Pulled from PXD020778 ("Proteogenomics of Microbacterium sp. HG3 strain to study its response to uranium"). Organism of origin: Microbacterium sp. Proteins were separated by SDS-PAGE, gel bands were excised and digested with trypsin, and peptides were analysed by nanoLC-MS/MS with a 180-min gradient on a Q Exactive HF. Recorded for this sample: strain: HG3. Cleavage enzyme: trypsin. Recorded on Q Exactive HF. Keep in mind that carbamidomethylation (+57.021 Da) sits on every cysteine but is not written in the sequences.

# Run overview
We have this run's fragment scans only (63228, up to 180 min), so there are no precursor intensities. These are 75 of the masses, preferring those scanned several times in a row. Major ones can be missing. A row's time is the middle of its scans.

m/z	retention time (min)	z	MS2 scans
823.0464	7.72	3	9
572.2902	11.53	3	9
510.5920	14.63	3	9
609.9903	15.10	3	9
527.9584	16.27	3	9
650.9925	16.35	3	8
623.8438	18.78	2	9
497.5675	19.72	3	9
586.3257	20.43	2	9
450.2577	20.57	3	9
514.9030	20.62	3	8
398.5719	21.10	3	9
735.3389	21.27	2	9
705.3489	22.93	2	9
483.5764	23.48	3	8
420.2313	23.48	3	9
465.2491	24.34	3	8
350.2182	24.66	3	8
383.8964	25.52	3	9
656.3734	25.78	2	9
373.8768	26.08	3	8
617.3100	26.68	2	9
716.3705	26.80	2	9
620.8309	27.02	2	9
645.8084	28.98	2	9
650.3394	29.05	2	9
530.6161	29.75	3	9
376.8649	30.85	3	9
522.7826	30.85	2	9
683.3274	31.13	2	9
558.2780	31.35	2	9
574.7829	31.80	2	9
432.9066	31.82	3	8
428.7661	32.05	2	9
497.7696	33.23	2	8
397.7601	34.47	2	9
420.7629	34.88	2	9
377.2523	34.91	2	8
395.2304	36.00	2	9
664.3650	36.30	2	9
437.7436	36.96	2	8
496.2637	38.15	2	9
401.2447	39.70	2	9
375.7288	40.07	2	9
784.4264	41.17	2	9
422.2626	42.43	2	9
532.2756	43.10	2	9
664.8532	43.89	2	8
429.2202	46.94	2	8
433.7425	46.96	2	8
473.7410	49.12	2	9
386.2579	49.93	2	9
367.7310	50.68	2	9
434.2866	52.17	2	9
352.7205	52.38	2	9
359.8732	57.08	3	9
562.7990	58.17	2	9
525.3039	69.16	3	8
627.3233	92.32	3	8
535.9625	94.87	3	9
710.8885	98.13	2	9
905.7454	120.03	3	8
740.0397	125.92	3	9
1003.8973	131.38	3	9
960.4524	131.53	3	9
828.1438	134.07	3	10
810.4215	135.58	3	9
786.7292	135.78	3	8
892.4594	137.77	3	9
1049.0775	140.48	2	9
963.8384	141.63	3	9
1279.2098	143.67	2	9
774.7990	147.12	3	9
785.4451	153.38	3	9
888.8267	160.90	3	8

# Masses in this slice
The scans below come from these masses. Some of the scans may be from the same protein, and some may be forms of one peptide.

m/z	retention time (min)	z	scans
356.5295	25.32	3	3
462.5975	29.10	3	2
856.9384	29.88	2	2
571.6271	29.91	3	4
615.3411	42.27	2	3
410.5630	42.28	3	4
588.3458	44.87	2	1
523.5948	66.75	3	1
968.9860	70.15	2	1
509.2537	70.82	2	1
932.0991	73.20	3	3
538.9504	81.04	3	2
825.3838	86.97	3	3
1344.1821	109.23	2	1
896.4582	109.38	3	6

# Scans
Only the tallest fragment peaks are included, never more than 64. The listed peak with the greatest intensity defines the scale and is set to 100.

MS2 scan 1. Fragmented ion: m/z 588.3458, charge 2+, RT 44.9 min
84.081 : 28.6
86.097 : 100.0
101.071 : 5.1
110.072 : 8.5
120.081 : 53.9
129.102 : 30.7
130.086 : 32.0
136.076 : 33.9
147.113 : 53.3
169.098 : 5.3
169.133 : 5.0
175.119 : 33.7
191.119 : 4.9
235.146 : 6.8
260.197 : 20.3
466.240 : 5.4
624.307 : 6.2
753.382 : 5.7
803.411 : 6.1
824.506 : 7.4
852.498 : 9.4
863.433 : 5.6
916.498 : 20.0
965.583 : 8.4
Possible sequences:
1. GREIM(+15.99)LSLLK	good
Protein: Pyruvate dehydrogenase (Acetyl-transferring), homodimeric type (aceE, A0ACD4BAR4, Microbacterium maritypicum)
Fragment ions: Imm-K-NH3 = 84.081 | Imm-L/I = 86.097 | y1-H2O = 129.102 | y1-NH3 = 130.086 | y1 = 147.113 | y2 = 260.197 | b7 = 803.411 | b8-CH4SO = 852.498 | b8 = 916.498 | b9-CH4SO = 965.583

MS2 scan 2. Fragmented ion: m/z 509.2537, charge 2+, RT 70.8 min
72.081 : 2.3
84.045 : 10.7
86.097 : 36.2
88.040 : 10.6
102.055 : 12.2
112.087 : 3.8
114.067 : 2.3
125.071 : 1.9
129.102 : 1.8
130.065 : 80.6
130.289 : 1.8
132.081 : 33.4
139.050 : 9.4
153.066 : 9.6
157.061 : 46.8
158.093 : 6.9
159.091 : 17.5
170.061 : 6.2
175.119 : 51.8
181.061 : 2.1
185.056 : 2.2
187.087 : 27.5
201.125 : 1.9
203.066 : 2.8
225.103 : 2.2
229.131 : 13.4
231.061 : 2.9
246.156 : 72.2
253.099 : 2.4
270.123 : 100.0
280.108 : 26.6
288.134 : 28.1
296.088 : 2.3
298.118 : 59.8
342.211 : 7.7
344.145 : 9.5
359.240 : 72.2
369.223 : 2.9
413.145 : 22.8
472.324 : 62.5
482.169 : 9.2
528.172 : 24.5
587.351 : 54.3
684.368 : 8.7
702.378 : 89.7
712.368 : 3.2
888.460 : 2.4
Possible sequences:
1. EWDDLLAR	firm
Protein: Pyruvate dehydrogenase (Acetyl-transferring), homodimeric type (aceE, A0ACD4BAR4, Microbacterium maritypicum)
Fragment ions: Imm-E-H2O = 84.045 | Imm-L/I = 86.097 | Imm-D = 88.040 | a1 = 102.055 | Imm-R-NH3 = 112.087 | y1-NH3 = 158.093 | Imm-W = 159.091 | y1 = 175.119 | internal DD-CO = 203.066 | y2-NH3 = 229.131 | internal DD = 231.061 | y2 = 246.156 | a2 = 288.134 | b2-H2O = 298.118 | y3-NH3 = 342.211 | internal DDL = 344.145 | y3 = 359.240 | b3-H2O = 413.145 | y4 = 472.324 | b4-H2O = 528.172 | y5 = 587.351 | y6-H2O = 684.368 | y6 = 702.378 | y7 = 888.460

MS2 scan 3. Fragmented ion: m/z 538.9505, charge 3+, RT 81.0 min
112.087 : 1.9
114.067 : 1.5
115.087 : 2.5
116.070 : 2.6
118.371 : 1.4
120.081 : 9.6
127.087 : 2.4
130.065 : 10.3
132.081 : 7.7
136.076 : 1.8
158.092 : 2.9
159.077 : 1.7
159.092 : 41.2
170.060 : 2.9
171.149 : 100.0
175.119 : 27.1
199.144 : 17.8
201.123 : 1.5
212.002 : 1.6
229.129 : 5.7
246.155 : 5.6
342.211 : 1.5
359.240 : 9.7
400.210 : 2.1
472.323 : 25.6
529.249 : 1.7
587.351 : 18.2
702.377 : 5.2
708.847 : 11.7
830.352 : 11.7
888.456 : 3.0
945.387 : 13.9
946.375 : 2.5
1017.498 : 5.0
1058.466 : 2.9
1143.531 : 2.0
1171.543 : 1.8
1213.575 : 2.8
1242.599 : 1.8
Against scan 2, the neutral mass is about 597.34 Da heavier. Shared peaks include scan 2's y1, y2, y3, y4, y5, y6 and y7.
Possible sequences:
1. VVWGREWDDLLAR	firm
Protein: Pyruvate dehydrogenase (Acetyl-transferring), homodimeric type (aceE, A0ACD4BAR4, Microbacterium maritypicum)
Fragment ions: Imm-R-NH3 = 112.087 | y1-NH3 = 158.092 | Imm-W = 159.092 | a2 = 171.149 | y1 = 175.119 | b2 = 199.144 | y2-NH3 = 229.129 | y2 = 246.155 | y3-NH3 = 342.211 | y3 = 359.240 | internal WGR = 400.210 | y4 = 472.323 | internal WGRE = 529.249 | y5 = 587.351 | y6 = 702.377 | y11^2 = 708.847 | y7 = 888.456 | y8 = 1017.498

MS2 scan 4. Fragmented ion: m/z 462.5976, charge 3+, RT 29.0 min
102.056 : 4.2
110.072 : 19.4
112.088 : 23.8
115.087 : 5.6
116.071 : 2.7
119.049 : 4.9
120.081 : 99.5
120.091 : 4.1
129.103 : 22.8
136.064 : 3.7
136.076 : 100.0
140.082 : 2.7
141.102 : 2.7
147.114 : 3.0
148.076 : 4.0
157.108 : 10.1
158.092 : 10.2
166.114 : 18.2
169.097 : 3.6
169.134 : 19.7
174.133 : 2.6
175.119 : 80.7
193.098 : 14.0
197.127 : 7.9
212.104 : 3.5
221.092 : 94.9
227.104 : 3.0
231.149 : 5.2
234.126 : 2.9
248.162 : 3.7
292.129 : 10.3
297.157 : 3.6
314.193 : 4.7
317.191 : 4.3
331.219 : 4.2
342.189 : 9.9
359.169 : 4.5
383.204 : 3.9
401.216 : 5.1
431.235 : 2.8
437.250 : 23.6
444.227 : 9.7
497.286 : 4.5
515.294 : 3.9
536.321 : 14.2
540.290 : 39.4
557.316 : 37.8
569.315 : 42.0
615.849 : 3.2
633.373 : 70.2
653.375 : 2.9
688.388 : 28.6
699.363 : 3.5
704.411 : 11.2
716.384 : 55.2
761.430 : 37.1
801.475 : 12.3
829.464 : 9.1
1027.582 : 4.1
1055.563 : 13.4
Possible sequences:
1. RNALGGFLPERR	firm
Protein: Pyruvate dehydrogenase (Acetyl-transferring), homodimeric type (aceE, A0ACD4BAR4, Microbacterium maritypicum)
Fragment ions: Imm-E = 102.056 | Imm-R-NH3 = 112.088 | Imm-F = 120.081 | y1-H2O = 157.108 | y1-NH3 = 158.092 | y2^2 = 166.114 | y1 = 175.119 | internal PE = 227.104 | a3 = 314.193 | y2 = 331.219 | b3 = 342.189 | internal PER = 383.204 | y4-NH3 = 540.290 | y4 = 557.316 | b6 = 569.315 | y5-NH3 = 653.375 | a7 = 688.388 | b7-NH3 = 699.363 | b7 = 716.384 | a8 = 801.475 | b8 = 829.464 | b10 = 1055.563

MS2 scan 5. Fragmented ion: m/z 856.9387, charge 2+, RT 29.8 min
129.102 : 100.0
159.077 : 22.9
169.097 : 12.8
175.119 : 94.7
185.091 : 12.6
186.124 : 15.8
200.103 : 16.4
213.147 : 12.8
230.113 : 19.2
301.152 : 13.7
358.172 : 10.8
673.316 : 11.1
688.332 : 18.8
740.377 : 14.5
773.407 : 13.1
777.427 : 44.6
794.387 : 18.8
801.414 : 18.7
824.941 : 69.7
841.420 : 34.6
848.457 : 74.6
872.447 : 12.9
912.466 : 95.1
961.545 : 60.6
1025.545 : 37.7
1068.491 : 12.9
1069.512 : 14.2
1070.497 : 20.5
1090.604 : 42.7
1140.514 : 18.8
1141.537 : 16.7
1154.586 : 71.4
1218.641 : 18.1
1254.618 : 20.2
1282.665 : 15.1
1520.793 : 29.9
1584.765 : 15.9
Possible sequences:
1. KGSGTQEIATTM(+15.99)AFVR	firm
Protein: Pyruvate dehydrogenase (Acetyl-transferring), homodimeric type (aceE, A0ACD4BAR4, Microbacterium maritypicum)
Fragment ions: b2-NH3 = 169.097 | y1 = 175.119 | b2 = 186.124 | b7 = 688.332 | y6 = 740.377 | y7-CH4SO = 777.427 | b8 = 801.414 | parent-CH4SO^2 = 824.941 | y7 = 841.420 | b9 = 872.447 | y8 = 912.466 | y9-CH4SO = 961.545 | y9 = 1025.545 | y10 = 1154.586 | y11 = 1282.665 | y15 = 1584.765

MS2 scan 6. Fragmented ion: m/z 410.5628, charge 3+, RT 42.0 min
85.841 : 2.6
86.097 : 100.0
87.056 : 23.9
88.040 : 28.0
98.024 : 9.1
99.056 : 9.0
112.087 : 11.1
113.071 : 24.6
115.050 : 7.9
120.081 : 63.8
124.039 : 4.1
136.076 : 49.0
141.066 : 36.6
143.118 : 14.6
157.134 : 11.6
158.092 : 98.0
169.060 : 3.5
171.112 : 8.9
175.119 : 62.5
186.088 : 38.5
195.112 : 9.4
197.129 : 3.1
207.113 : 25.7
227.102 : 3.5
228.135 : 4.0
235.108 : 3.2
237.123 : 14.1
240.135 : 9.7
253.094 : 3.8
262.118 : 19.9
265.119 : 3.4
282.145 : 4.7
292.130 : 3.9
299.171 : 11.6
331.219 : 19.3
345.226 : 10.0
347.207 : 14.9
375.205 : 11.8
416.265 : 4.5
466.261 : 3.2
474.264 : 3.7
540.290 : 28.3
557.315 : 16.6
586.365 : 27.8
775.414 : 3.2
Against scan 4, the neutral mass is about 156.10 Da lighter. The peaks in common include scan 4's y1, y2 and y4. Moved by the same mass: scan 4's b3 to 186.088 (b2 here).
Possible sequences:
1. NALGGFLPERR	firm
Protein: Pyruvate dehydrogenase (Acetyl-transferring), homodimeric type (aceE, A0ACD4BAR4, Microbacterium maritypicum)
Fragment ions: Imm-L/I = 86.097 | a1 = 87.056 | Imm-R-NH3 = 112.087 | internal GG = 115.050 | Imm-F = 120.081 | internal LG-CO = 143.118 | a2 = 158.092 | b2-NH3 = 169.060 | internal LG = 171.112 | y1 = 175.119 | b2 = 186.088 | internal PE = 227.102 | internal LGG = 228.135 | internal GGF = 262.118 | b3-NH3 = 282.145 | b3 = 299.171 | y2 = 331.219 | internal LGGF = 375.205 | y8^2 = 466.261 | y4-NH3 = 540.290 | y4 = 557.315
Likely interfering peptide: AYGLAGLR (2+, m/z 410.74): b2 = 235.108 | b3 = 292.130 | y3 = 345.226 | y4 = 416.265 | y6 = 586.365

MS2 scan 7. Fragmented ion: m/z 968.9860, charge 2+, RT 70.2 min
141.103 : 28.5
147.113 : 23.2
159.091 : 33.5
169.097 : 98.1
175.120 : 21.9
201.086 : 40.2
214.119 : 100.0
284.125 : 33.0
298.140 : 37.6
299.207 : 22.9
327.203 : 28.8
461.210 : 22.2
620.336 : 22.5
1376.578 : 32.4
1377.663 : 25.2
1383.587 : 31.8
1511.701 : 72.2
Possible sequences:
1. AAALVKDYSDDDIWNLK	good
Protein: Pyruvate dehydrogenase (Acetyl-transferring), homodimeric type (aceE, A0ACD4BAR4, Microbacterium maritypicum)
Fragment ions: y1 = 147.113 | Imm-W = 159.091 | b3 = 214.119 | a4 = 299.207 | b4 = 327.203 | b13 = 1377.663 | y12 = 1511.701

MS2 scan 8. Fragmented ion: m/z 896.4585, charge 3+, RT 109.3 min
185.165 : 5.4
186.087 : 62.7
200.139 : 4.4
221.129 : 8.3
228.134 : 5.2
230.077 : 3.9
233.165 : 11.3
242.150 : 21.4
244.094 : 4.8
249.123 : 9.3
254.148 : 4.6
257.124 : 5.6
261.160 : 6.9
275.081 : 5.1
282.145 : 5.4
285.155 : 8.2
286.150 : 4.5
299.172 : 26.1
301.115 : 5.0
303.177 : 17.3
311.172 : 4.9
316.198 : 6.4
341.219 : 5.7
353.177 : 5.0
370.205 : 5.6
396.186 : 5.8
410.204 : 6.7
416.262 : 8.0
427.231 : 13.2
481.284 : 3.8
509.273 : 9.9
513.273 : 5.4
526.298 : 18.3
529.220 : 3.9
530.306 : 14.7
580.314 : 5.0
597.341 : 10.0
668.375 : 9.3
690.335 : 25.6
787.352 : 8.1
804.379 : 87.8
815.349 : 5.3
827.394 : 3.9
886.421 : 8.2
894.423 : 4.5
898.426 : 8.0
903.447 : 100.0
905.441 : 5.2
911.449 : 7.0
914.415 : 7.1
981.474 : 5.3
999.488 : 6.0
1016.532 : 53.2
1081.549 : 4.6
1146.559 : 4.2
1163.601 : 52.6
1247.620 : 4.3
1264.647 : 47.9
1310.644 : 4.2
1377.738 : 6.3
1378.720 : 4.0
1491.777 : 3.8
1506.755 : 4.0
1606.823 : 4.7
Possible sequences:
1. GQLQVAANEGLDNLTFIVNCNLQR	firm
Protein: a variant or close relative of Pyruvate dehydrogenase (Acetyl-transferring), homodimeric type (aceE, A0ACD4BAR4, Microbacterium maritypicum)
Fragment ions: b2 = 186.087 | internal QV-CO = 200.139 | internal TF-CO = 221.129 | internal QV = 228.134 | internal DN = 230.077 | internal FI-CO = 233.165 | internal QL = 242.150 | internal NE = 244.094 | internal TF = 249.123 | internal AAN = 257.124 | internal FI = 261.160 | internal NC = 275.081 | b3-NH3 = 282.145 | y2-NH3 = 286.150 | b3 = 299.172 | internal NEG = 301.115 | y2 = 303.177 | internal LQV = 341.219 | b4-NH3 = 410.204 | y3 = 416.262 | b4 = 427.231 | b5-NH3 = 509.273 | y4-NH3 = 513.273 | b5 = 526.298 | y4 = 530.306 | b6-NH3 = 580.314 | b6 = 597.341 | b7 = 668.375 | y5 = 690.335 | y6-NH3 = 787.352 | y6 = 804.379 | y7-NH3 = 886.421 | y7 = 903.447 | y8 = 1016.532 | y9 = 1163.601 | y10-NH3 = 1247.620 | y10 = 1264.647 | b13 = 1310.644 | y11 = 1377.738 | y12 = 1491.777 | b15-H2O = 1506.755

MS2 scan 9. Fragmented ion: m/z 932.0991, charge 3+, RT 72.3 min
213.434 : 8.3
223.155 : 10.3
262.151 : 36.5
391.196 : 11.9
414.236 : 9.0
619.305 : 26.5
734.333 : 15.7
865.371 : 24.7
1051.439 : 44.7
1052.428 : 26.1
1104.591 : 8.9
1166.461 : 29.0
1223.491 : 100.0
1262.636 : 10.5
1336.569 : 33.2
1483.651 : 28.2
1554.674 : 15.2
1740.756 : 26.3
Possible sequences:
1. GIKDTSQSHVWAFLGDGEMDEVESR with an M+1 precursor	good
Fragment ions: y2 = 262.151 | y3 = 391.196 | b4 = 414.236 | y5 = 619.305 | y6 = 734.333 | y7 = 865.371 | y9 = 1051.439 | y10 = 1166.461 | y11 = 1223.491 | y12 = 1336.569 | y13 = 1483.651 | y14 = 1554.674 | y15 = 1740.756

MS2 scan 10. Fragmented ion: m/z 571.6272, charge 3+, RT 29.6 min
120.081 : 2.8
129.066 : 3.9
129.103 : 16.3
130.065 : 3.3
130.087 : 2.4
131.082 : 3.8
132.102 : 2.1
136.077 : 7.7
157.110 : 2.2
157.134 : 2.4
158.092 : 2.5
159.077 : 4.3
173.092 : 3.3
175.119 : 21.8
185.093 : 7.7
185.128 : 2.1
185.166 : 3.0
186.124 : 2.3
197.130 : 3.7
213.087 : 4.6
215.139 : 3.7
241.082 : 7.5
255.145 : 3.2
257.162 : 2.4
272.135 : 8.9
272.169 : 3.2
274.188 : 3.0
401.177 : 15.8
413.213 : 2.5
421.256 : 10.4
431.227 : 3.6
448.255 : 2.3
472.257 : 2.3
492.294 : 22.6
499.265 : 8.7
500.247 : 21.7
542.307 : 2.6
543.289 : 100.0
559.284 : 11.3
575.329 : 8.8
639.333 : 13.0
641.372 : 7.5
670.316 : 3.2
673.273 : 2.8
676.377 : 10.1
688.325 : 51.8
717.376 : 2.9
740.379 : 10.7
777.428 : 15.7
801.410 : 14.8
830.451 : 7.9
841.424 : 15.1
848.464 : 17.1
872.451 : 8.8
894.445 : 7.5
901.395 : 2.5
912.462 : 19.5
Same neutral mass as scan 5, at another charge and at about the same time. Recurring here: scan 5's b2, b7, b8, b9, y1, y6, y7 and y8.
Possible sequences:
1. KGSGTQEIATTM(+15.99)AFVR	firm
Protein: Pyruvate dehydrogenase (Acetyl-transferring), homodimeric type (aceE, A0ACD4BAR4, Microbacterium maritypicum)
Fragment ions: Imm-F = 120.081 | internal GT-CO = 131.082 | y1-H2O = 157.110 | internal IA-CO = 157.134 | y1-NH3 = 158.092 | internal GT = 159.077 | internal AT = 173.092 | y1 = 175.119 | internal IA = 185.128 | b2 = 186.124 | b3-H2O = 255.145 | y2-NH3 = 257.162 | y2 = 274.188 | b5-H2O = 413.213 | y3 = 421.256 | b5 = 431.227 | y4 = 492.294 | b6 = 559.284 | y5-CH4SO = 575.329 | y5 = 639.333 | b7-H2O = 670.316 | y6-CH4SO = 676.377 | b7 = 688.325 | y6 = 740.379 | y7-CH4SO = 777.428 | b8 = 801.410 | y7 = 841.424 | y8-CH4SO = 848.464 | b9 = 872.451 | y8-H2O = 894.445 | y8 = 912.462

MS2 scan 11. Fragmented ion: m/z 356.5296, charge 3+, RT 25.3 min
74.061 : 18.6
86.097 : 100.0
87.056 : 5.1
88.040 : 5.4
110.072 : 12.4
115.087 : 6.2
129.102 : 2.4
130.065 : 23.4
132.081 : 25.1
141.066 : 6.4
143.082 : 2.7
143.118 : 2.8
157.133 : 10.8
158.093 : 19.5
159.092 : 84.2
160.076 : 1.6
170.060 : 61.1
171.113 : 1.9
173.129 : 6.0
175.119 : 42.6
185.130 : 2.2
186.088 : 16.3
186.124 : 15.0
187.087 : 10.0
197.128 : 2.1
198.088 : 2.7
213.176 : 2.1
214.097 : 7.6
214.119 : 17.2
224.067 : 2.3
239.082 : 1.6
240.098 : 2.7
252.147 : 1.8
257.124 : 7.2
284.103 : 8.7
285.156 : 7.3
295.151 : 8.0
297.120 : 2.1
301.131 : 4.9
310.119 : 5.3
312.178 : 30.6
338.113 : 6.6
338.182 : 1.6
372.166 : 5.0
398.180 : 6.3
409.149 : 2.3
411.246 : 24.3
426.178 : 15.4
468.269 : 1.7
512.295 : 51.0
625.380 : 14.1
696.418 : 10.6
Possible sequences:
1. WNAAITVHR	firm
Protein: Pyruvate dehydrogenase (Acetyl-transferring), homodimeric type (aceE, A0ACD4BAR4, Microbacterium maritypicum)
Fragment ions: Imm-T = 74.061 | Imm-L/I = 86.097 | Imm-N = 87.056 | Imm-H = 110.072 | internal AA-CO = 115.087 | internal AA = 143.082 | internal AI-CO = 157.133 | y1-NH3 = 158.093 | Imm-W = 159.092 | y1 = 175.119 | internal AI = 185.130 | internal NA = 186.088 | internal NAA = 257.124 | b2-NH3 = 284.103 | y2-NH3 = 295.151 | b2 = 301.131 | y2 = 312.178 | internal TVH = 338.182 | b3 = 372.166 | y3 = 411.246 | b4-NH3 = 426.178 | y4 = 512.295 | y5 = 625.380 | y6 = 696.418

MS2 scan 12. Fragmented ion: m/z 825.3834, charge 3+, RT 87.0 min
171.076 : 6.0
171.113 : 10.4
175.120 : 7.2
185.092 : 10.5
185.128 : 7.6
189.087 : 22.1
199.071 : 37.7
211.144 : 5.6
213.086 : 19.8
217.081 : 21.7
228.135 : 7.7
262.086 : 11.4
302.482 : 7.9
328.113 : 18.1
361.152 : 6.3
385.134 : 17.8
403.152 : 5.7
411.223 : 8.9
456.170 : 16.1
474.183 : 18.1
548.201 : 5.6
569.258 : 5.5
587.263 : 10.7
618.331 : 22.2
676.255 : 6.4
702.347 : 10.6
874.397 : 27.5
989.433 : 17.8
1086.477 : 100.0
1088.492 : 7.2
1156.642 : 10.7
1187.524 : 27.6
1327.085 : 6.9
Possible sequences:
1. DTEGALLNLM(+15.99)NVTPDGDYQTYK	good
Protein: Pyruvate dehydrogenase (Acetyl-transferring), homodimeric type (aceE, A0ACD4BAR4, Microbacterium maritypicum)
Fragment ions: internal PD-CO = 185.092 | internal AL = 185.128 | a2 = 189.087 | b2-H2O = 199.071 | internal PD = 213.086 | b2 = 217.081 | internal LN = 228.135 | internal M(+15.99)N = 262.086 | b3-H2O = 328.113 | internal M(+15.99)NV = 361.152 | b4-H2O = 385.134 | b4 = 403.152 | y3 = 411.223 | b5-H2O = 456.170 | b5 = 474.183 | internal PDGDY = 548.201 | b6-H2O = 569.258 | b6 = 587.263 | internal PDGDYQ = 676.255 | y5 = 702.347 | y7 = 874.397 | y8 = 989.433 | y9 = 1086.477 | y10 = 1187.524

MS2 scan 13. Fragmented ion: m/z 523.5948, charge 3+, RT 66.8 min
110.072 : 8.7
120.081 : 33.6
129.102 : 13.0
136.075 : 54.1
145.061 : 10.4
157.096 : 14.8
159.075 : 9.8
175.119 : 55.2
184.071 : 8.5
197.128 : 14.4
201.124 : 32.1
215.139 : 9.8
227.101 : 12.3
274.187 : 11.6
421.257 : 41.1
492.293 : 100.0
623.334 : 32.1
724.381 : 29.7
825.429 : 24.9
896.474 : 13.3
Against scan 10, this peptide measures about 144.10 Da lighter. Recurring here: scan 10's y1, y2, y3 and y4.
Possible sequences:
1. GSGTQEIATTMAFVR	firm
Protein: Pyruvate dehydrogenase (Acetyl-transferring), homodimeric type (aceE, A0ACD4BAR4, Microbacterium maritypicum)
Fragment ions: Imm-F = 120.081 | b2 = 145.061 | internal GT = 159.075 | y1 = 175.119 | b3-H2O = 184.071 | y2 = 274.187 | y3 = 421.257 | y4 = 492.293 | y5 = 623.334 | y6 = 724.381 | y7 = 825.429 | y8 = 896.474

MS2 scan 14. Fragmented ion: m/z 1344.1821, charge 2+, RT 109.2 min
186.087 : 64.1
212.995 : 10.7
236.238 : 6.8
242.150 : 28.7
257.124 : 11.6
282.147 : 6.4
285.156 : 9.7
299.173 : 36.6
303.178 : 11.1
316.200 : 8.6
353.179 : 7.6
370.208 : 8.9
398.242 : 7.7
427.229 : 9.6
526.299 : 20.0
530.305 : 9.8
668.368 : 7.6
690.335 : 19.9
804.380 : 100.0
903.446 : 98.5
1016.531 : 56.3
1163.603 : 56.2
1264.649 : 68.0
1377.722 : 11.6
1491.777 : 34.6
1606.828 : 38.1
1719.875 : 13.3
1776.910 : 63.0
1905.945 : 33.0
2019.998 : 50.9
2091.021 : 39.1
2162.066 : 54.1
Same neutral mass as scan 8, in a different charge state and at about the same time. The peaks in common include that scan's y5, y6, y7, y8, y9, y10, y11 and y12.
Possible sequences:
1. GQLQVAANEGLDNLTFIVNCNLQR	firm
Protein: a variant or close relative of Pyruvate dehydrogenase (Acetyl-transferring), homodimeric type (aceE, A0ACD4BAR4, Microbacterium maritypicum)
Fragment ions: b2 = 186.087 | internal QL = 242.150 | internal AAN = 257.124 | b3-NH3 = 282.147 | b3 = 299.173 | y2 = 303.178 | internal QLQ = 370.208 | b4 = 427.229 | b5 = 526.299 | y4 = 530.305 | b7 = 668.368 | y5 = 690.335 | y6 = 804.380 | y7 = 903.446 | y8 = 1016.531 | y9 = 1163.603 | y10 = 1264.649 | y11 = 1377.722 | y12 = 1491.777 | y14 = 1719.875 | y15 = 1776.910 | y16 = 1905.945 | y17 = 2019.998 | y18 = 2091.021 | y19 = 2162.066

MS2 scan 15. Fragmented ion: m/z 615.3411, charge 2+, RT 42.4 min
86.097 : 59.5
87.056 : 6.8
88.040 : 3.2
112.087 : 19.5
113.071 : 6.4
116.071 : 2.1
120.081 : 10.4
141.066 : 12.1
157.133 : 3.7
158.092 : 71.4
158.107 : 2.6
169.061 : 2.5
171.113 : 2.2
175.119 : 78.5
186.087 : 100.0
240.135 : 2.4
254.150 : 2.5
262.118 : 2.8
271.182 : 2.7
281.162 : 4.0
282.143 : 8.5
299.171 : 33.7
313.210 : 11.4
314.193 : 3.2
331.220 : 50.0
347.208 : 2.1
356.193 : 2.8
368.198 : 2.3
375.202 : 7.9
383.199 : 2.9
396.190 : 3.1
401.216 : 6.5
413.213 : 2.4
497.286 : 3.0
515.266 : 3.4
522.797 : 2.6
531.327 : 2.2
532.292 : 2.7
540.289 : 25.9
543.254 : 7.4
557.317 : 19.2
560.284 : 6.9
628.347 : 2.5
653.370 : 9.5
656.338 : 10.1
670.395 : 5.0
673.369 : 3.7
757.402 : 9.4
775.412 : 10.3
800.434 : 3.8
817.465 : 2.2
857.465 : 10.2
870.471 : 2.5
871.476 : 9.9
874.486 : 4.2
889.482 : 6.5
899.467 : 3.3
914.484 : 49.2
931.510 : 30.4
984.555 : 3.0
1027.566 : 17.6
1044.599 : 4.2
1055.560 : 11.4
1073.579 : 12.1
Same neutral mass as scan 6, in a different charge state and at about the same time. The peaks in common include scan 6's b2, b3, y1, y2 and y4.
Possible sequences:
1. NALGGFLPERR	firm
Protein: Pyruvate dehydrogenase (Acetyl-transferring), homodimeric type (aceE, A0ACD4BAR4, Microbacterium maritypicum)
Fragment ions: Imm-L/I = 86.097 | a1 = 87.056 | Imm-R-NH3 = 112.087 | Imm-F = 120.081 | a2 = 158.092 | b2-NH3 = 169.061 | internal LG = 171.113 | y1 = 175.119 | b2 = 186.087 | internal GGF = 262.118 | a3 = 271.182 | b3-H2O = 281.162 | b3-NH3 = 282.143 | b3 = 299.171 | y2-H2O = 313.210 | y2-NH3 = 314.193 | y2 = 331.220 | b4 = 356.193 | internal LGGF = 375.202 | b5-NH3 = 396.190 | b5 = 413.213 | y9^2 = 522.797 | y4-NH3 = 540.289 | b6-NH3 = 543.254 | y4 = 557.317 | b6 = 560.284 | y5-NH3 = 653.370 | b7-NH3 = 656.338 | y5 = 670.395 | b7 = 673.369 | y6-NH3 = 800.434 | y6 = 817.465 | y7-NH3 = 857.465 | y7 = 874.486 | b9 = 899.467 | y8-NH3 = 914.484 | y8 = 931.510 | y9-NH3 = 1027.566 | y9 = 1044.599 | b10 = 1055.560

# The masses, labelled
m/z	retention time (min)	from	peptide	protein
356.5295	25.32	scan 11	WNAAITVHR	aceE
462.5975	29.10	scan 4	RNALGGFLPERR	aceE
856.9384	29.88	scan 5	KGSGTQEIATTM(+15.99)AFVR	aceE
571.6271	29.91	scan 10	KGSGTQEIATTM(+15.99)AFVR	aceE
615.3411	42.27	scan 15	NALGGFLPERR	aceE
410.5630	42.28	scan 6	NALGGFLPERR	aceE
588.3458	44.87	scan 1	GREIM(+15.99)LSLLK	aceE
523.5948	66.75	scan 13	GSGTQEIATTMAFVR	aceE
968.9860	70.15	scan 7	AAALVKDYSDDDIWNLK	aceE
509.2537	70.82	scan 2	EWDDLLAR	aceE
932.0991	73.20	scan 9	GIKDTSQSHVWAFLGDGEMDEVESR with an M+1 precursor	-
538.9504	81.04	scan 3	VVWGREWDDLLAR	aceE
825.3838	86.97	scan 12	DTEGALLNLM(+15.99)NVTPDGDYQTYK	aceE
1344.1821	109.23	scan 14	GQLQVAANEGLDNLTFIVNCNLQR	a variant or close relative of aceE
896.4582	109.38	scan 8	GQLQVAANEGLDNLTFIVNCNLQR	a variant or close relative of aceE

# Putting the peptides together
- Scans 1, 2, 3, 4, 5, 6, 7, 8, 10, 11, 12, 13, 14 and 15: 11 peptides of Pyruvate dehydrogenase (Acetyl-transferring), homodimeric type (aceE, A0ACD4BAR4, Microbacterium maritypicum) or of its close relatives.